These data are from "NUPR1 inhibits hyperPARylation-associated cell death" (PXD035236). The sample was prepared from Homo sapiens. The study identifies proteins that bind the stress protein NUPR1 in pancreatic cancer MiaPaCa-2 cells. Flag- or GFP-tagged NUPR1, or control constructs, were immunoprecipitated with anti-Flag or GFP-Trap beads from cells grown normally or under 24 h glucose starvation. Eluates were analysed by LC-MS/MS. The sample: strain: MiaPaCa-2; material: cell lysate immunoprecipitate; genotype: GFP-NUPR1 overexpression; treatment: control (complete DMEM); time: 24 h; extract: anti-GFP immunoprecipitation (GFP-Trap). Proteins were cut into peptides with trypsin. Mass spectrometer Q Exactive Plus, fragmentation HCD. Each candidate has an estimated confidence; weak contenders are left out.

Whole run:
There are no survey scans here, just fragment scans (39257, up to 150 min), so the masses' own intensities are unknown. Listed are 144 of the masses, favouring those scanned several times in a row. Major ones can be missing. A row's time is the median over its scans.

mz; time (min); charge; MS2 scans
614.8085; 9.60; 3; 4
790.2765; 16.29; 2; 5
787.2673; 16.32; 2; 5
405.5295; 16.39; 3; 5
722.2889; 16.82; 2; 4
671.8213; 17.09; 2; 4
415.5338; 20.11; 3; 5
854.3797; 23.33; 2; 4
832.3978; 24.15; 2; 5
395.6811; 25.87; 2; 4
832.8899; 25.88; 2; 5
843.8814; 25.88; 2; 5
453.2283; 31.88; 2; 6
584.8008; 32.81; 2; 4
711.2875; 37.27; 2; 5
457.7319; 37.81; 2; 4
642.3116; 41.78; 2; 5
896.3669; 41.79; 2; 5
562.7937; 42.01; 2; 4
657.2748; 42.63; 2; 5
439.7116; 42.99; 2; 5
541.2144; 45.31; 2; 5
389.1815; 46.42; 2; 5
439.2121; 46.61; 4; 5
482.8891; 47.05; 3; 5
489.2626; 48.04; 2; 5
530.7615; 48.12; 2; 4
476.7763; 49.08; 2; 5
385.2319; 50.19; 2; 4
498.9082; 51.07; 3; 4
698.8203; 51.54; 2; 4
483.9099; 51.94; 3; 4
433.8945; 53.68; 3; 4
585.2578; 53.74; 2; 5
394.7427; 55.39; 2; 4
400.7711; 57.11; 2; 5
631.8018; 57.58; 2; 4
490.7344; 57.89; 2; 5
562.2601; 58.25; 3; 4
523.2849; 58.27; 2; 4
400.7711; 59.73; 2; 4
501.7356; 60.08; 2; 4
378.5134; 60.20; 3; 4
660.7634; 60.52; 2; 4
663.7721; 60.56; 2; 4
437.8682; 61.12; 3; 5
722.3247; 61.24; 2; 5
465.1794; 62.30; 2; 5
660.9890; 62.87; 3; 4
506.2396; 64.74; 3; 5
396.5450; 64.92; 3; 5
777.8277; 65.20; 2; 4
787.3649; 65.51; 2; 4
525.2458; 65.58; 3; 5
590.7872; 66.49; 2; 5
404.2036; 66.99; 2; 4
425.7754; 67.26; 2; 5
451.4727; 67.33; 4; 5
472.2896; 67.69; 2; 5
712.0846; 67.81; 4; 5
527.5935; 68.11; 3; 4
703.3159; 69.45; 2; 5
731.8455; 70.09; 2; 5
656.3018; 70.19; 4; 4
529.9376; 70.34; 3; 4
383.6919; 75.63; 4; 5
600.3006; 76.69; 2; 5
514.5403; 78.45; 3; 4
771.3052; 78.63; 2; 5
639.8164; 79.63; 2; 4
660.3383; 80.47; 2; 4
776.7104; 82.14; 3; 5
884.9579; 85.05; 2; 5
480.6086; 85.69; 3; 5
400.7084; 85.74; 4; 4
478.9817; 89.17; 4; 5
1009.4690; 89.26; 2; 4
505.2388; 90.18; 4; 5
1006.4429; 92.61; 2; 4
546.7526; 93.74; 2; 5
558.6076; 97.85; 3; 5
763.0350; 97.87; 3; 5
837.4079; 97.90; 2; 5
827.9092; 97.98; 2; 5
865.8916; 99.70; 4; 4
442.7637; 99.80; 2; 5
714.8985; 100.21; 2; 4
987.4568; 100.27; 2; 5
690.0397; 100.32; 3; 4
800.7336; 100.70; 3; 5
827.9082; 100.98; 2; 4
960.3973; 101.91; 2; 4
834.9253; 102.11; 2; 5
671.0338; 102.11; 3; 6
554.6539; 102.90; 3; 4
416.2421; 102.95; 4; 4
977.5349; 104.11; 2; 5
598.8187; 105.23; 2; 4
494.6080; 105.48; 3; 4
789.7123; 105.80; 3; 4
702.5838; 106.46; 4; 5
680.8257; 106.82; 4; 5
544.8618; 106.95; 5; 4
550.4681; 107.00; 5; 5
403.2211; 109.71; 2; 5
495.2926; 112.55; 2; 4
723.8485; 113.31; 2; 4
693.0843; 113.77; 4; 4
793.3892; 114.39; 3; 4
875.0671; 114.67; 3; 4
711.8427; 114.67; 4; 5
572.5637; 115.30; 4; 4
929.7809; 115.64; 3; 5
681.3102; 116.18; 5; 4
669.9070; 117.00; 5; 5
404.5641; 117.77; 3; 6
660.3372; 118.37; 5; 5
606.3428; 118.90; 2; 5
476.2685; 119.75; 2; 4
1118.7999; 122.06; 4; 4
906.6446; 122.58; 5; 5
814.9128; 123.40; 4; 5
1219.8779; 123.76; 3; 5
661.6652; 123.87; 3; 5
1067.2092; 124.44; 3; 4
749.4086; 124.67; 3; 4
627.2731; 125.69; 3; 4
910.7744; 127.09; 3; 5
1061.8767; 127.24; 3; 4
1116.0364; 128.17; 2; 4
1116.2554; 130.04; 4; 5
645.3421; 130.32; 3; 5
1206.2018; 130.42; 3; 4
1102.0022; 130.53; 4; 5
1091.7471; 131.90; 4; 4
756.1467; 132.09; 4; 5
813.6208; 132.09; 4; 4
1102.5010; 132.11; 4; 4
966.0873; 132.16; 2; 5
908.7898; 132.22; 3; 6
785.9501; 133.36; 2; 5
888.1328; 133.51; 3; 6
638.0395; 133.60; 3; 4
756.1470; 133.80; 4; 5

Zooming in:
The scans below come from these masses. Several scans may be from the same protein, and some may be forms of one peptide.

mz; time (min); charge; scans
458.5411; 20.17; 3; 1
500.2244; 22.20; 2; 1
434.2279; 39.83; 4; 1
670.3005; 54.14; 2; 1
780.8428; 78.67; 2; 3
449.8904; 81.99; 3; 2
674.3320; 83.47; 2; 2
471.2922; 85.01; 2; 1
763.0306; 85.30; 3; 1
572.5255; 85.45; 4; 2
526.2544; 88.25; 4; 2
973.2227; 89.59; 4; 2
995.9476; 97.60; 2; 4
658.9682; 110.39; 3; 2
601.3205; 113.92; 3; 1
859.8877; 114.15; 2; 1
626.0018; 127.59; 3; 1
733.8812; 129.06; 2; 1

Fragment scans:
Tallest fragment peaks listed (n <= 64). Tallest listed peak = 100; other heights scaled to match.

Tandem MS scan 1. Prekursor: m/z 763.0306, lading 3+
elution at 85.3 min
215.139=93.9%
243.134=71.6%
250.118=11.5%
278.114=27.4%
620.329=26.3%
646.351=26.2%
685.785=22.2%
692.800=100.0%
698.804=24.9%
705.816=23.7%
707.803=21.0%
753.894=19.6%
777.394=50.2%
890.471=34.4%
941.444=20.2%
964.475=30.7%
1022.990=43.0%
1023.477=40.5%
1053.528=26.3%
Possible peptides:
1. LEYNYNSHNVYIMAD(+57.02)KQK 0.20
2. LEYNYNSHNVYIMADK(+57.02)QK 0.15
The doubt is over which residue is modified.
Labelled peaks (best match): 646.351 y5, 777.394 y6, 890.471 y7, 1053.528 y8, 941.444 y15 2+, 1022.990 y16 2+, 243.134 b2, 215.139 a2, 250.118 internal YN-CO, 278.114 internal YN

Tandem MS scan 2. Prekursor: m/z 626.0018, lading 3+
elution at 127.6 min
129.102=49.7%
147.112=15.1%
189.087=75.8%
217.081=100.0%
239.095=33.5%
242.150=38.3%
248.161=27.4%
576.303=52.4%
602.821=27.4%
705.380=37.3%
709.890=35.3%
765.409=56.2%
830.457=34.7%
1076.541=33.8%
Possible peptides:
1. SEIQTLKEEIEQSLTK 0.90
Labelled peaks: 147.112 y1, 248.161 y2, 705.380 y6, 1076.541 y9, 602.821 y10 2+, 709.890 y12 2+, 830.457 y14 2+, 217.081 b2, 129.102 y1-H2O, 765.409 y13-NH3 2+, 189.087 a2, 242.150 internal IQ

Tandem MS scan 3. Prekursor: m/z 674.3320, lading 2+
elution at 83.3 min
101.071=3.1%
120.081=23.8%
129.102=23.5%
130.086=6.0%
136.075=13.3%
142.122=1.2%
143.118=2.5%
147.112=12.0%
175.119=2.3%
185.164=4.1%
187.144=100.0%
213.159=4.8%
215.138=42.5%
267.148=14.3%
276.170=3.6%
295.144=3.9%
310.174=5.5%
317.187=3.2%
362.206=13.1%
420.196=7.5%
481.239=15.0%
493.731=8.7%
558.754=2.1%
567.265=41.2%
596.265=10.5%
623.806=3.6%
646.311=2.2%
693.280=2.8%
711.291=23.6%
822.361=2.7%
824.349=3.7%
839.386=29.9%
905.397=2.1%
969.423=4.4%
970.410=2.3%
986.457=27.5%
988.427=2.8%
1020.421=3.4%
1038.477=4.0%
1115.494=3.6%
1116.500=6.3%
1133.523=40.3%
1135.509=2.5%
Possible peptides:
1. TIFFKDDGNYK 0.99
Labelled peaks: 147.112 y1, 310.174 y2, 481.239 y4, 596.265 y5, 711.291 y6, 839.386 y7, 420.196 y7 2+, 986.457 y8, 493.731 y8 2+, 1133.523 y9, 567.265 y9 2+, 623.806 y10 2+, 215.138 b2, 362.206 b3, 1038.477 b9, 129.102 y1-H2O, 130.086 y1-NH3, 693.280 y6-H2O, 822.361 y7-NH3, 969.423 y8-NH3, 1116.500 y9-NH3, 558.754 y9-NH3 2+, 187.144 a2, 267.148 internal FF-CO, 276.170 internal FK, 295.144 internal FF, 120.081 imm. F, 136.075 imm. Y

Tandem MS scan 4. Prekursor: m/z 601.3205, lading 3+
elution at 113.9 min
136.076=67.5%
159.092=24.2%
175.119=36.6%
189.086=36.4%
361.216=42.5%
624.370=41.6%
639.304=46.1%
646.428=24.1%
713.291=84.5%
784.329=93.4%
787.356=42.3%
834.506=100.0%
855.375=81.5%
Possible peptides:
1. STPKPIPILAAGFC(+57.02)SDK 0.90
Labelled peaks: 713.291 y6, 784.329 y7, 189.086 b2, 624.370 b6, 361.216 b7 2+, 834.506 b8, 646.428 internal PKPIPI

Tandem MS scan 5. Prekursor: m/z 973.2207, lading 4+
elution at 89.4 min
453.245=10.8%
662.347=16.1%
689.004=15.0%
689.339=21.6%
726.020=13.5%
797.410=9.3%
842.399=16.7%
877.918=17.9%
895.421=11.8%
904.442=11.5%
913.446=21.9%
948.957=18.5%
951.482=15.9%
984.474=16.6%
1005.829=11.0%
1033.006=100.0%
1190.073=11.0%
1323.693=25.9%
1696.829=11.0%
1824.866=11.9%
Possible peptides:
1. GSSPQNTTTPKPSVEGQQPAAAAAC(+57.02)EPVDHAQSESILK isolated at M+1 0.55
Labelled peaks: 1323.693 y12, 662.347 y12 2+, 842.399 y15 2+, 877.918 y16 2+, 913.446 y17 2+, 948.957 y18 2+, 984.474 y19 2+, 1033.006 y20 2+, 689.004 y20 3+, 1005.829 y29 3+, 1696.829 b17, 1824.866 b18, 453.245 internal PAAAAA, 689.339 y20 3+ isotope

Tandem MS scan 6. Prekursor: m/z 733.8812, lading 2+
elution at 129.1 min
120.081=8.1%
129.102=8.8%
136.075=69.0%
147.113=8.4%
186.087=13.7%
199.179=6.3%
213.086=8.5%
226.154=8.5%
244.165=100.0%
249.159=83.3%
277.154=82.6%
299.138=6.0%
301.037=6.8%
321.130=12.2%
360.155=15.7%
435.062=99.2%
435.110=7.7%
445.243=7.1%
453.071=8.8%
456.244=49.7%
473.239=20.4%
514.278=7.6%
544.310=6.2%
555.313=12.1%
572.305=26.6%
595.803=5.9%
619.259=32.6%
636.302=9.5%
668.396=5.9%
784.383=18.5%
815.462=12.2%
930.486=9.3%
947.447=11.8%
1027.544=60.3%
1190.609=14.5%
Possible peptides:
1. IYYPDFIVPDPK 0.99
Labelled peaks: 147.113 y1, 244.165 y2, 456.244 y4, 555.313 y5, 668.396 y6, 815.462 y7, 930.486 y8, 1027.544 y9, 514.278 y9 2+, 1190.609 y10, 595.803 y10 2+, 277.154 b2, 129.102 y1-H2O, 226.154 y2-H2O, 249.159 a2, 213.086 internal PD, 360.155 internal PDF, 473.239 internal PDFI, 572.305 internal PDFIV, 120.081 imm. F, 136.075 imm. Y

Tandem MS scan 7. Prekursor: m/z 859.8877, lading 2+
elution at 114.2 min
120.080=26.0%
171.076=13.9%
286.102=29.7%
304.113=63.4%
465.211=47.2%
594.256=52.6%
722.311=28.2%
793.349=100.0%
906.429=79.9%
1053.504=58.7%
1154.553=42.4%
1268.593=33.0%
Possible peptides:
1. TSDFNTFLAQEGC(+57.02)TK 0.99
Labelled peaks: 465.211 y4, 594.256 y5, 722.311 y6, 793.349 y7, 906.429 y8, 1053.504 y9, 1154.553 y10, 1268.593 y11, 304.113 b3, 171.076 b2-H2O, 286.102 b3-H2O, 120.080 imm. F

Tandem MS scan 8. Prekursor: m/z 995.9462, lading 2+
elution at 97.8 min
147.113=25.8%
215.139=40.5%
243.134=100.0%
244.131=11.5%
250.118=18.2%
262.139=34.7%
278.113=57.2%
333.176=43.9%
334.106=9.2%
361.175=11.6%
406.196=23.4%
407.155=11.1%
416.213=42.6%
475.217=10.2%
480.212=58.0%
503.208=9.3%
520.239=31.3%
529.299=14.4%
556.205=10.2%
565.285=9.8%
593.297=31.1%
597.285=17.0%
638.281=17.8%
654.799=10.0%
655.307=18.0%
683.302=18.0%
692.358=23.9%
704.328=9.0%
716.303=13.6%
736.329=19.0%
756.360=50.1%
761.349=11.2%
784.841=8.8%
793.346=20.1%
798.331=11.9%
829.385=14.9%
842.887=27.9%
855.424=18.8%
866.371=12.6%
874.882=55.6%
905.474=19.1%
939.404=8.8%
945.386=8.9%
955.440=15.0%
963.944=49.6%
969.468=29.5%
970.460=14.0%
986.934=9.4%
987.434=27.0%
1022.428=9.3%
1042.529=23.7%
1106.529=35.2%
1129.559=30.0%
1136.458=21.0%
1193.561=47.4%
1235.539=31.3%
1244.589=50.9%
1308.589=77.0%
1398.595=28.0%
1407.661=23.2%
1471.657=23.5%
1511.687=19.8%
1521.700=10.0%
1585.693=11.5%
Possible peptides:
1. LEYNYN(+0.98)SHNVYIM(+15.99)ADK 0.99
Labelled peaks: 147.113 y1, 262.139 y2, 333.176 y3, 480.212 y4, 593.297 y5, 756.360 y6, 855.424 y7, 969.468 y8, 1106.529 y9, 1193.561 y10, 597.285 y10 2+, 1308.589 y11, 654.799 y11 2+, 1471.657 y12, 736.329 y12 2+, 1585.693 y13, 793.346 y13 2+, 874.882 y14 2+, 939.404 y15 2+, 243.134 b2, 406.196 b3, 520.239 b4, 683.302 b5, 798.331 b6, 1022.428 b8, 1136.458 b9, 1235.539 b10, 1398.595 b11, 1511.687 b12, 244.131 y2-H2O, 416.213 y4-CH4SO, 529.299 y5-CH4SO, 692.358 y6-CH4SO, 905.474 y8-CH4SO, 1042.529 y9-CH4SO, 1129.559 y10-CH4SO, 565.285 y10-CH4SO 2+, 1244.589 y11-CH4SO, 1407.661 y12-CH4SO, 704.328 y12-CH4SO 2+, 1521.700 y13-CH4SO, 761.349 y13-CH4SO 2+, 784.841 y13-NH3 2+, 842.887 y14-CH4SO 2+, 866.371 y14-NH3 2+, 503.208 b4-NH3, 215.139 a2, 655.307 a5, 963.944 precursor-CH4SO 2+, 986.934 precursor-H2O 2+, 987.434 precursor-NH3 2+, 250.118 internal YN-CO, 278.113 internal YN, 334.106 internal M(+15.99)AD, 407.155 internal EYN, 556.205 internal YNYN(+0.98)

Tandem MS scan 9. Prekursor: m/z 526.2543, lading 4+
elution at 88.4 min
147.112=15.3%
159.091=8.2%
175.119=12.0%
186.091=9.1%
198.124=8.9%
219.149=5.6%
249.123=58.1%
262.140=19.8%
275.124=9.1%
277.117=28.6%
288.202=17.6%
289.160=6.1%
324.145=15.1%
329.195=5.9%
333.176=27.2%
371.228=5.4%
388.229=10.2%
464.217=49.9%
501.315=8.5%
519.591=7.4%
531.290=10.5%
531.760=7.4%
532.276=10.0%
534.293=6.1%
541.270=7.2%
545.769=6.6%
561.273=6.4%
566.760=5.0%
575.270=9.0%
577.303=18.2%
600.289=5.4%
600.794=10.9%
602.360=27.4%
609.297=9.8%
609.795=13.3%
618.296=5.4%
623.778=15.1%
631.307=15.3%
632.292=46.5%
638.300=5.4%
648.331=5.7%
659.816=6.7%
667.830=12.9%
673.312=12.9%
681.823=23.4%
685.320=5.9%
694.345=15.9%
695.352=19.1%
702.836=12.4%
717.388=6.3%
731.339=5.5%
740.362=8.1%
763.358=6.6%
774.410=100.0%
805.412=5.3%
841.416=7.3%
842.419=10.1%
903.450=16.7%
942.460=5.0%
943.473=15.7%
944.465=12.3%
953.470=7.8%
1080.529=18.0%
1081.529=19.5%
Compared with scan 8, the neutral mass is about 111.11 Da heavier. Shared peaks include that scan's y1, y2 and y3.
Possible peptides:
1. KLEYNYNSHNVYIMADK 0.99
Labelled peaks: 147.112 y1, 262.140 y2, 333.176 y3, 464.217 y4, 577.303 y5, 740.362 y6, 953.470 y8, 545.769 y9 2+, 371.228 b3, 534.293 b4, 648.331 b5, 575.270 b9 2+, 632.292 b10 2+, 681.823 b11 2+, 763.358 b12 2+, 631.307 b5-NH3, 566.760 b9-NH3 2+, 623.778 b10-NH3 2+, 673.312 b11-NH3 2+

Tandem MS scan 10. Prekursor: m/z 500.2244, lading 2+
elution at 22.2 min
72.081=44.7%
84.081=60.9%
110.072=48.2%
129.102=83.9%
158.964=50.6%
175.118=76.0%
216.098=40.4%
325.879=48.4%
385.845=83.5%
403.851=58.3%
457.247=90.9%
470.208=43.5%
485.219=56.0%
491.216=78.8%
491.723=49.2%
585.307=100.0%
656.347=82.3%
Possible peptides: no confident match

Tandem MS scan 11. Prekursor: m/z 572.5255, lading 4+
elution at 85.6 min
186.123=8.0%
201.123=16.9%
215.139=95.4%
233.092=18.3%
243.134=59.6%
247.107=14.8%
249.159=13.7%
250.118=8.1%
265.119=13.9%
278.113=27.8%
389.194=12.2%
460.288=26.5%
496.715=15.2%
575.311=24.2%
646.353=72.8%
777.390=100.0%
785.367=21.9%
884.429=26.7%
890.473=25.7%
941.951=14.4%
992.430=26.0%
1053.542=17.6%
Possible peptides:
1. LEYNYNSHNVYIMADK(+57.02)QK 0.30
2. LEYNYNSHNVYIMAD(+57.02)KQK 0.05
The doubt is over which residue is modified.
Labelled peaks (best match): 460.288 y3, 575.311 y4, 646.353 y5, 777.390 y6, 389.194 y6 2+, 890.473 y7, 1053.542 y8, 884.429 y14 2+, 243.134 b2, 215.139 a2, 250.118 internal YN-CO, 278.113 internal YN

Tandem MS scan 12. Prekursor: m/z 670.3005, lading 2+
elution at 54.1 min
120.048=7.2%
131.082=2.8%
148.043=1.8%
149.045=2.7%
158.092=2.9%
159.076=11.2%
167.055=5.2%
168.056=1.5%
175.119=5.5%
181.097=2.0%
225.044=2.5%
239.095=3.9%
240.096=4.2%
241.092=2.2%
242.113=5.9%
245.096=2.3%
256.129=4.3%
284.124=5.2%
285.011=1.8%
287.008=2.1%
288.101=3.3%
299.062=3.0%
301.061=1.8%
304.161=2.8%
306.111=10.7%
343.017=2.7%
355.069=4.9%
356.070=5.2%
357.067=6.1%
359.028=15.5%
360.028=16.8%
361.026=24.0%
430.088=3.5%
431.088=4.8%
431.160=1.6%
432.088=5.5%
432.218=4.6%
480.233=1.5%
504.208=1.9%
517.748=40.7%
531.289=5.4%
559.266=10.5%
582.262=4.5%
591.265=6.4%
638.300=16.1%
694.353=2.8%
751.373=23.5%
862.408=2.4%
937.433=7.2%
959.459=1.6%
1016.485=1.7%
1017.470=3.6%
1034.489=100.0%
Possible peptides:
1. SAM(+15.99)PE(+57.02)GYVQER 0.90
Labelled peaks: 175.119 y1, 304.161 y2, 432.218 y3, 531.289 y4, 694.353 y5, 751.373 y6, 937.433 y7, 1034.489 y8, 517.748 y8 2+, 591.265 y9 2+, 159.076 b2, 306.111 b3, 158.092 y1-NH3, 1016.485 y8-H2O, 1017.470 y8-NH3, 559.266 y9-CH4SO 2+, 582.262 y9-H2O 2+, 242.113 b3-CH4SO, 288.101 b3-H2O, 131.082 a2, 638.300 precursor-CH4SO 2+, 245.096 internal M(+15.99)P, 256.129 internal PE(+57.02)-CO, 284.124 internal PE(+57.02), 431.160 internal M(+15.99)PE(+57.02), 504.208 internal PE(+57.02)GY

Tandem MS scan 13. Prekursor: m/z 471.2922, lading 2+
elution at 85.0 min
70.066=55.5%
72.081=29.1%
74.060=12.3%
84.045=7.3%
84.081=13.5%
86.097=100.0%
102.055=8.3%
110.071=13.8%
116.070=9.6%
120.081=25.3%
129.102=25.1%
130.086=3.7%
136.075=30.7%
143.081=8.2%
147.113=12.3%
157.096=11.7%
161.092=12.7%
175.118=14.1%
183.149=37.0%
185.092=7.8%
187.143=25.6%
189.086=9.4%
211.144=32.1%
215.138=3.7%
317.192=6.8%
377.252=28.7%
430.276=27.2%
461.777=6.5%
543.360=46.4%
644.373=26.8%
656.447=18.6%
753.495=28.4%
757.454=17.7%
Possible peptides:
1. STPLIIAAR 0.99
Labelled peaks: 175.118 y1, 317.192 y3, 430.276 y4, 543.360 y5, 656.447 y6, 753.495 y7, 377.252 y7 2+, 189.086 b2, 161.092 a2, 143.081 internal AA, 183.149 internal PL-CO, 211.144 internal PL, 70.066 imm. P, 74.060 imm. T, 86.097 imm. L/I

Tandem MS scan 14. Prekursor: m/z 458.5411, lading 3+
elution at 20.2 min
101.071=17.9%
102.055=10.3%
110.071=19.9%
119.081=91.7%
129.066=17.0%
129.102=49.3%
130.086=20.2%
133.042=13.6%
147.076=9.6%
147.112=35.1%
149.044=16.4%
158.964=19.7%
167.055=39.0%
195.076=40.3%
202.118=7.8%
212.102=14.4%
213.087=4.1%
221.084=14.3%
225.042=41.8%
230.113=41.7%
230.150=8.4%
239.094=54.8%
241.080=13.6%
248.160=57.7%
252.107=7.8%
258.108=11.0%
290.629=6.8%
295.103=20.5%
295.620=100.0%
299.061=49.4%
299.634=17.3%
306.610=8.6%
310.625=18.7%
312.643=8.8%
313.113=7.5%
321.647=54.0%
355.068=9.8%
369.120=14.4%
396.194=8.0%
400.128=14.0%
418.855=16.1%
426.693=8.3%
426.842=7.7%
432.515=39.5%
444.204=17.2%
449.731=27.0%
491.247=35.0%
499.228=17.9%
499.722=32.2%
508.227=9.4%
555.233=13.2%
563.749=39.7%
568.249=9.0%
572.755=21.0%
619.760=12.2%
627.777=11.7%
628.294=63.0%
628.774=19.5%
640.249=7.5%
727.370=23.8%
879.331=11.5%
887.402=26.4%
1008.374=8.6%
Possible peptides:
1. TQEQC(+57.02)VHNETK 0.99
Labelled peaks: 147.112 y1, 248.160 y2, 491.247 y4, 727.370 y6, 887.402 y7, 444.204 y7 2+, 572.755 y9 2+, 230.113 b2, 129.102 y1-H2O, 130.086 y1-NH3, 230.150 y2-H2O, 499.228 y8-H2O 2+, 499.722 y8-NH3 2+, 563.749 y9-H2O 2+, 627.777 y10-H2O 2+, 212.102 b2-H2O, 213.087 b2-NH3, 202.118 a2, 101.071 imm. Q, 102.055 imm. E, 110.071 imm. H, 133.042 imm. C(cam)

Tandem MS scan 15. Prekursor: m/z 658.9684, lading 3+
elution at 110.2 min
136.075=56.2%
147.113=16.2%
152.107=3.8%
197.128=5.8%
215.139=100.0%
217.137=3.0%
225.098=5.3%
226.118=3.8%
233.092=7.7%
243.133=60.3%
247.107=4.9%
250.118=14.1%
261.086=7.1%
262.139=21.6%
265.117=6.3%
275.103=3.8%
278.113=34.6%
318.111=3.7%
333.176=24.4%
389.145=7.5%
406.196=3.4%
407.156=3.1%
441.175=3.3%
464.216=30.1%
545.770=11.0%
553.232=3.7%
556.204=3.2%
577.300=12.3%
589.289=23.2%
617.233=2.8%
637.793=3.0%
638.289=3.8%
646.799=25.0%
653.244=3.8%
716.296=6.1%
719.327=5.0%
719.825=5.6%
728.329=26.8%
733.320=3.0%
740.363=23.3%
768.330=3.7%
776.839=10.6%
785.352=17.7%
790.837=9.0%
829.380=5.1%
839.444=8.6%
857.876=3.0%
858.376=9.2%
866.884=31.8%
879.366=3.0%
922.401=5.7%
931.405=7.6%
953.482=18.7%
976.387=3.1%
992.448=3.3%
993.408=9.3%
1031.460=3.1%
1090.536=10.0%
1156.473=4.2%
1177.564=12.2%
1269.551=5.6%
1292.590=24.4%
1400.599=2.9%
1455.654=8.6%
Against scan 8, the neutral mass is about 15.99 Da lighter. The peaks in common include that scan's b2, b3, y1, y2 and y3. Shifted by that mass: that scan's y4 to 464.216, y5 to 577.300, y6 to 740.363, y8 to 953.482, y9 to 1090.536.
Possible peptides:
1. LEYNYN(+0.98)SHNVYIMADK 0.99
Labelled peaks: 147.113 y1, 262.139 y2, 333.176 y3, 464.216 y4, 577.300 y5, 740.363 y6, 953.482 y8, 1090.536 y9, 545.770 y9 2+, 1177.564 y10, 589.289 y10 2+, 1292.590 y11, 646.799 y11 2+, 1455.654 y12, 728.329 y12 2+, 785.352 y13 2+, 866.884 y14 2+, 931.405 y15 2+, 243.133 b2, 406.196 b3, 637.793 y11-H2O 2+, 638.289 y11-NH3 2+, 719.327 y12-H2O 2+, 776.839 y13-NH3 2+, 857.876 y14-H2O 2+, 858.376 y14-NH3 2+, 922.401 y15-H2O 2+, 215.139 a2, 225.098 internal SH, 250.118 internal YN-CO, 278.113 internal YN, 318.111 internal MAD, 389.145 internal EYN-H2O, 407.156 internal EYN, 441.175 internal YNY, 556.204 internal YNYN(+0.98), 136.075 imm. Y, 719.825 y12-H2O 2+ isotope

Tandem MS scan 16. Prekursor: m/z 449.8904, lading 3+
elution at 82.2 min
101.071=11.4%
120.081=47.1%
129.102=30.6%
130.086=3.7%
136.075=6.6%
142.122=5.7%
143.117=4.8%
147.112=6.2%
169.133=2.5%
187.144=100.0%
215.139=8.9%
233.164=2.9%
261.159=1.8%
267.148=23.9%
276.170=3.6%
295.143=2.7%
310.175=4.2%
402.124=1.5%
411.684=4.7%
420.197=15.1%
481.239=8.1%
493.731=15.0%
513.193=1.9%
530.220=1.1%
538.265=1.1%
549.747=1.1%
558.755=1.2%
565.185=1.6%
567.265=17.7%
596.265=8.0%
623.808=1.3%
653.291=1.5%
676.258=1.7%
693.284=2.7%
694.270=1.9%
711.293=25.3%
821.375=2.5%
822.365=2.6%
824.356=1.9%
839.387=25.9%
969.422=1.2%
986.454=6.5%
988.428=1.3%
The same neutral mass as scan 3, at another charge. Shared peaks include that scan's y5, y6, y7, y7 2+, y8, y8 2+, y9 2+ and y10 2+.
Possible peptides:
1. TIFFKDDGNYK 0.99
Labelled peaks: 147.112 y1, 310.175 y2, 481.239 y4, 596.265 y5, 711.293 y6, 839.387 y7, 420.197 y7 2+, 986.454 y8, 493.731 y8 2+, 567.265 y9 2+, 623.808 y10 2+, 215.139 b2, 129.102 y1-H2O, 130.086 y1-NH3, 693.284 y6-H2O, 694.270 y6-NH3, 821.375 y7-H2O, 822.365 y7-NH3, 411.684 y7-NH3 2+, 969.422 y8-NH3, 558.755 y9-NH3 2+, 187.144 a2, 233.164 internal IF-CO, 261.159 internal IF, 267.148 internal FF-CO, 276.170 internal FK, 295.143 internal FF, 402.124 internal DDGN, 538.265 internal FFKD, 120.081 imm. F, 136.075 imm. Y

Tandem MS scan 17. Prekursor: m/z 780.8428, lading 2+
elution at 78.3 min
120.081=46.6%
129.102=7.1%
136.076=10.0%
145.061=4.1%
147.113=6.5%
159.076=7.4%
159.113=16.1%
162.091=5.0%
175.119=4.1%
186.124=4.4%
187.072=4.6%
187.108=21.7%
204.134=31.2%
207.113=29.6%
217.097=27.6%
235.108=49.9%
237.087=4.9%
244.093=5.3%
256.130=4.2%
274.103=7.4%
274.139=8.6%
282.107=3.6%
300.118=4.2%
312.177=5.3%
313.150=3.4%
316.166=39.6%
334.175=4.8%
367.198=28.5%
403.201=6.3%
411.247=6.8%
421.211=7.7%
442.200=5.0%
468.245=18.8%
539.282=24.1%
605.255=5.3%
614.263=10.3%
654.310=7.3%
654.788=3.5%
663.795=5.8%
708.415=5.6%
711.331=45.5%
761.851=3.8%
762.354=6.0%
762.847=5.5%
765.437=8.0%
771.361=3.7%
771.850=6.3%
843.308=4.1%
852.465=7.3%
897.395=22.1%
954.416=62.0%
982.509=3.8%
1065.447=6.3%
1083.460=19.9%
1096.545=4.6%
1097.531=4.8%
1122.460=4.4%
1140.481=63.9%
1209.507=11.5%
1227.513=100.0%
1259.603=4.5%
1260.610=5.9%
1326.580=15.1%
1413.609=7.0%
Possible peptides:
1. FSVSGEGE(+57.02)GDATYGK 0.75
Labelled peaks: 147.113 y1, 204.134 y2, 367.198 y3, 468.245 y4, 539.282 y5, 654.310 y6, 711.331 y7, 897.395 y8, 954.416 y9, 1083.460 y10, 1140.481 y11, 1227.513 y12, 614.263 y12 2+, 1326.580 y13, 663.795 y13 2+, 1413.609 y14, 235.108 b2, 334.175 b3, 421.211 b4, 129.102 y1-H2O, 186.124 y2-H2O, 187.108 y2-NH3, 1065.447 y10-H2O, 1122.460 y11-H2O, 1209.507 y12-H2O, 605.255 y12-H2O 2+, 654.788 y13-H2O 2+, 217.097 b2-H2O, 316.166 b3-H2O, 403.201 b4-H2O, 207.113 a2, 145.061 internal SG, 159.076 internal GE-CO, 187.072 internal GE, 244.093 internal GE(+57.02), 256.130 internal SVS-H2O, 274.103 internal SGE, 274.139 internal SVS, 120.081 imm. F, 136.076 imm. Y

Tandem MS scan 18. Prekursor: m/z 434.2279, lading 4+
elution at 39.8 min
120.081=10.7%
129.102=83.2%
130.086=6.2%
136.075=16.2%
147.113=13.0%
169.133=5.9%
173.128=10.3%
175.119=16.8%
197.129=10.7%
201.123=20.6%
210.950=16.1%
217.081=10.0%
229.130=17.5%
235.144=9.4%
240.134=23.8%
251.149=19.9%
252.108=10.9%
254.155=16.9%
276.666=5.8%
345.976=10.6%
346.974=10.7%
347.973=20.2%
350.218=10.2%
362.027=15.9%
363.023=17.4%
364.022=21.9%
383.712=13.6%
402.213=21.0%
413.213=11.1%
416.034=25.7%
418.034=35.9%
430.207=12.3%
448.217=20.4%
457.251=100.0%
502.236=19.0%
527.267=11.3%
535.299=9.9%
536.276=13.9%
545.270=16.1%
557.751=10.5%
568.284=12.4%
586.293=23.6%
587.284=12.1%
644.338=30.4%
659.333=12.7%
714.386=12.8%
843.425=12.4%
Possible peptides:
1. VLHNAQEVEKEPGQR 0.99
Labelled peaks: 175.119 y1, 457.251 y4, 229.130 y4 2+, 586.293 y5, 714.386 y6, 843.425 y7, 536.276 y9 2+, 350.218 b3, 535.299 b5, 568.284 y5-H2O, 413.213 y7-H2O 2+, 527.267 y9-H2O 2+

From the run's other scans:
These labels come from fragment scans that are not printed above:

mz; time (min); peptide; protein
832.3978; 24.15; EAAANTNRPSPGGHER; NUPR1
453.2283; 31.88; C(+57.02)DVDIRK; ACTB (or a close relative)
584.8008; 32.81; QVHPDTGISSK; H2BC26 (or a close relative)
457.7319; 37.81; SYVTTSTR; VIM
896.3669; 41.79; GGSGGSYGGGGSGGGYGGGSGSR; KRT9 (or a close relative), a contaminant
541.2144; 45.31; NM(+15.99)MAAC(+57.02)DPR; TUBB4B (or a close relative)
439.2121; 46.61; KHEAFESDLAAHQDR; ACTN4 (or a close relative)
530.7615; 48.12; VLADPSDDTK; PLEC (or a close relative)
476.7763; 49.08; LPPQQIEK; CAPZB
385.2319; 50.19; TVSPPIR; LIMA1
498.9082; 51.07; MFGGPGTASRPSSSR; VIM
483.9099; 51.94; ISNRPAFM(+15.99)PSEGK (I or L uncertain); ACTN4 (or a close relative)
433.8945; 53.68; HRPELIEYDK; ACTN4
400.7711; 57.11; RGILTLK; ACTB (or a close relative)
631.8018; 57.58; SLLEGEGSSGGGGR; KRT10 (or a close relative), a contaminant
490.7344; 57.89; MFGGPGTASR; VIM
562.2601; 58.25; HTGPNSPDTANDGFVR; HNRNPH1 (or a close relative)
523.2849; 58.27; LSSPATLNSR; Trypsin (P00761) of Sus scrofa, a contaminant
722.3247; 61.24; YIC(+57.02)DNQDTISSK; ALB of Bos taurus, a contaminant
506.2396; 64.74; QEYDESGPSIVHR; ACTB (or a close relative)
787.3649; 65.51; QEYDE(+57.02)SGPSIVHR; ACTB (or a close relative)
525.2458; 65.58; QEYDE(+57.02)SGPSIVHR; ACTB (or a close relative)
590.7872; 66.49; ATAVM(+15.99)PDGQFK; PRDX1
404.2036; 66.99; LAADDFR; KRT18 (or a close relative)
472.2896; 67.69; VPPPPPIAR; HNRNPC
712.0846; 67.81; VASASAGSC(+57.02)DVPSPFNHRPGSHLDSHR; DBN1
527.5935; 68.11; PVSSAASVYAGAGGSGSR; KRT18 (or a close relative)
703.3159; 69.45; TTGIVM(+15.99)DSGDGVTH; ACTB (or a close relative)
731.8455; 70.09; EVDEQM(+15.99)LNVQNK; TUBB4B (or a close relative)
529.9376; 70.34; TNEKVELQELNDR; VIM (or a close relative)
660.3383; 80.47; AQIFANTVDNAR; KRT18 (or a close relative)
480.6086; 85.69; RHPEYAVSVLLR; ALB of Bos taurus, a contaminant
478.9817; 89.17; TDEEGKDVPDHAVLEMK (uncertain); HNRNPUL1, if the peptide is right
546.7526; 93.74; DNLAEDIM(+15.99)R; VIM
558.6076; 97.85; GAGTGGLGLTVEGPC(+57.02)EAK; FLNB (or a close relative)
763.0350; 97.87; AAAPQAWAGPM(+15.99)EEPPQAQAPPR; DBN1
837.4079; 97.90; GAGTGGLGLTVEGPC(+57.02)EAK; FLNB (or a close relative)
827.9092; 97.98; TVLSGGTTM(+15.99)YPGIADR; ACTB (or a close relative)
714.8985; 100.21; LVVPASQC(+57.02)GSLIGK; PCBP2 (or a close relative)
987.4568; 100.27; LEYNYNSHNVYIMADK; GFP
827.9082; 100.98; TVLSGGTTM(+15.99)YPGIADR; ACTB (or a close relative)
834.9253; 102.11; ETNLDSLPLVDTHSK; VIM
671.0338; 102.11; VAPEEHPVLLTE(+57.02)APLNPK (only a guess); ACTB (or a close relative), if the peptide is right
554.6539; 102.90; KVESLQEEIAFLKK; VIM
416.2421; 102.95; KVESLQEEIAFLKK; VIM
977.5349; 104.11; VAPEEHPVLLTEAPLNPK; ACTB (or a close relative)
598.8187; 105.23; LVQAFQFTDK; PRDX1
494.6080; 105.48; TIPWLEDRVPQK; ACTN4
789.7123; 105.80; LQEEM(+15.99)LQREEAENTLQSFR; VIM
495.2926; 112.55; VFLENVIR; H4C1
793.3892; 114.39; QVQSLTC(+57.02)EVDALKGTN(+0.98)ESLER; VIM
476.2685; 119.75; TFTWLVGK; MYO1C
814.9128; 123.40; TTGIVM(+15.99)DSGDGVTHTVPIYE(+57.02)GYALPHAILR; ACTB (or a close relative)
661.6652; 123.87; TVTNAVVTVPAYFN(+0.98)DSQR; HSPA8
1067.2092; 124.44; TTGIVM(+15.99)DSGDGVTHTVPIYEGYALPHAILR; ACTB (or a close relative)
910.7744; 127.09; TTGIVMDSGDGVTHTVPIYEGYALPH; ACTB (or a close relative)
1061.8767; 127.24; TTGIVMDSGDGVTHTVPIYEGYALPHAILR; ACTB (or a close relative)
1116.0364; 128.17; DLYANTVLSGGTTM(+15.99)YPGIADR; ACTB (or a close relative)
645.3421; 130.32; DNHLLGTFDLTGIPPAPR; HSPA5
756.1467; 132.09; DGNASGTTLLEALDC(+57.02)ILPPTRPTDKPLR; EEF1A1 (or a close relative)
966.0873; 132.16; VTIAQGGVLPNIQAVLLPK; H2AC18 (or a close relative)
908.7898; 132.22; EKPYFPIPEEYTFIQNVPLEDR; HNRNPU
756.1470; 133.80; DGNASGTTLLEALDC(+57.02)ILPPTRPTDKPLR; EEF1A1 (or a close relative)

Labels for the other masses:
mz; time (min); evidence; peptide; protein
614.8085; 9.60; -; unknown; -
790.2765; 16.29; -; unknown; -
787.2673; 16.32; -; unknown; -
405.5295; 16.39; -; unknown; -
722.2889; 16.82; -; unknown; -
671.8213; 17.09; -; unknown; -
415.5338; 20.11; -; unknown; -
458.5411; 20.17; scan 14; TQEQC(+57.02)VHNETK; OPA1
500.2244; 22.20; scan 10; unknown; -
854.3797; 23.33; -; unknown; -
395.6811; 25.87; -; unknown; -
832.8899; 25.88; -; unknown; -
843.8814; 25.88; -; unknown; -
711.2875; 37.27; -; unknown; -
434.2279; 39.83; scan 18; VLHNAQEVEKEPGQR; LIG3
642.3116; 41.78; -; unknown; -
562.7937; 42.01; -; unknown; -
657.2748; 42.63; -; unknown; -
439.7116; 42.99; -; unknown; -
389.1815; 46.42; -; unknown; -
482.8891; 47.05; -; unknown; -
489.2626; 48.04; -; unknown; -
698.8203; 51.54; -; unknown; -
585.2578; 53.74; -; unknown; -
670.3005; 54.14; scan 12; SAM(+15.99)PE(+57.02)GYVQER; GFP
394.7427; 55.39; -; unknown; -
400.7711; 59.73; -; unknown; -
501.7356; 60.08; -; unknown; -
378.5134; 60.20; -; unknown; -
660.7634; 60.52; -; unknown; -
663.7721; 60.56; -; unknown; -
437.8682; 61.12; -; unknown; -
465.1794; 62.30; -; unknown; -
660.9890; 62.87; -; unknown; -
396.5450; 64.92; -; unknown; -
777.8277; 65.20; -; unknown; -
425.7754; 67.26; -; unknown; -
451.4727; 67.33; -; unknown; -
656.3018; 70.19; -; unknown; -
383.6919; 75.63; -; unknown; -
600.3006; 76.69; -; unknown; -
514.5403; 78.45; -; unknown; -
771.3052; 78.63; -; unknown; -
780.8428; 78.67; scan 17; FSVSGEGE(+57.02)GDATYGK (uncertain); GFP, if the peptide is right
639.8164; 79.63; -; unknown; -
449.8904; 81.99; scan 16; TIFFKDDGNYK; GFP
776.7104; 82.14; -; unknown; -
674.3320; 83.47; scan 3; TIFFKDDGNYK; GFP
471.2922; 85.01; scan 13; STPLIIAAR; FEM1B
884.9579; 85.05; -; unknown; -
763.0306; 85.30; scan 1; LEYNYNSHNVYIMAD(+57.02)KQK (only a guess); GFP, if the peptide is right
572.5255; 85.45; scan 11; LEYNYNSHNVYIMADK(+57.02)QK (only a guess); GFP, if the peptide is right
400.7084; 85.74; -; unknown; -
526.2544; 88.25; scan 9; KLEYNYNSHNVYIMADK; GFP
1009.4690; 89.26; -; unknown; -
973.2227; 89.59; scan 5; GSSPQNTTTPKPSVEGQQPAAAAAC(+57.02)EPVDHAQSESILK isolated at M+1 (uncertain); INF2, if the peptide is right
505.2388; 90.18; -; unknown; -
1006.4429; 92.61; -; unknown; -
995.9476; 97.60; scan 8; LEYNYN(+0.98)SHNVYIM(+15.99)ADK; GFP
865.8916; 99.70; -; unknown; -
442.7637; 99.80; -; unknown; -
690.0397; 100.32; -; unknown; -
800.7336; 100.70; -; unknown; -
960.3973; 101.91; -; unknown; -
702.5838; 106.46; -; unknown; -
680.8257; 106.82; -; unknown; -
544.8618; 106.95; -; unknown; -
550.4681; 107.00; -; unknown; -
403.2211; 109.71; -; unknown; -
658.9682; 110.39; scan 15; LEYNYN(+0.98)SHNVYIMADK; GFP
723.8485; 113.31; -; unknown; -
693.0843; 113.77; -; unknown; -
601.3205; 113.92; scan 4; STPKPIPILAAGFC(+57.02)SDK; WDR43
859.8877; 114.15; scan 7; TSDFNTFLAQEGC(+57.02)TK; CHORDC1
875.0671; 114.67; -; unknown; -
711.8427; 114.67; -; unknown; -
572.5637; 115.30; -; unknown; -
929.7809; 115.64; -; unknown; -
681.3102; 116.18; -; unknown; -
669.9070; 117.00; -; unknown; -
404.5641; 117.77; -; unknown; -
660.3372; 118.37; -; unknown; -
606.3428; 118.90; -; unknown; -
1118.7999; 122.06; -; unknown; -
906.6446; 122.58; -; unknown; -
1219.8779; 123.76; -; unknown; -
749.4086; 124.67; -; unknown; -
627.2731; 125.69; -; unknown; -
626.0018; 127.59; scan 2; SEIQTLKEEIEQSLTK; TRIM25
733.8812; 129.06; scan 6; IYYPDFIVPDPK; LIG3
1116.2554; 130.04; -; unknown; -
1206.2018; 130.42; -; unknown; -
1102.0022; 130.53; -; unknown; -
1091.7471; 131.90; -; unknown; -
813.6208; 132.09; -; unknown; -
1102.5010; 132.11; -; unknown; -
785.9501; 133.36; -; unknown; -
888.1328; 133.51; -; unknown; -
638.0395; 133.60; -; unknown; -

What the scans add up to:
- Scans 3, 8, 9, 12, 15 and 16: 4 peptides of Green fluorescent protein (GFP, P42212, Aequorea victoria). These scans cover residues 86-107 and 140-156 of its 238 residues. Scans 1, 11 and 17 may belong here too.
- Scans 6 and 18: 2 peptides of DNA ligase 3 (LIG3, P49916). These scans cover residues 454-468 and 766-777 of its 1009 residues.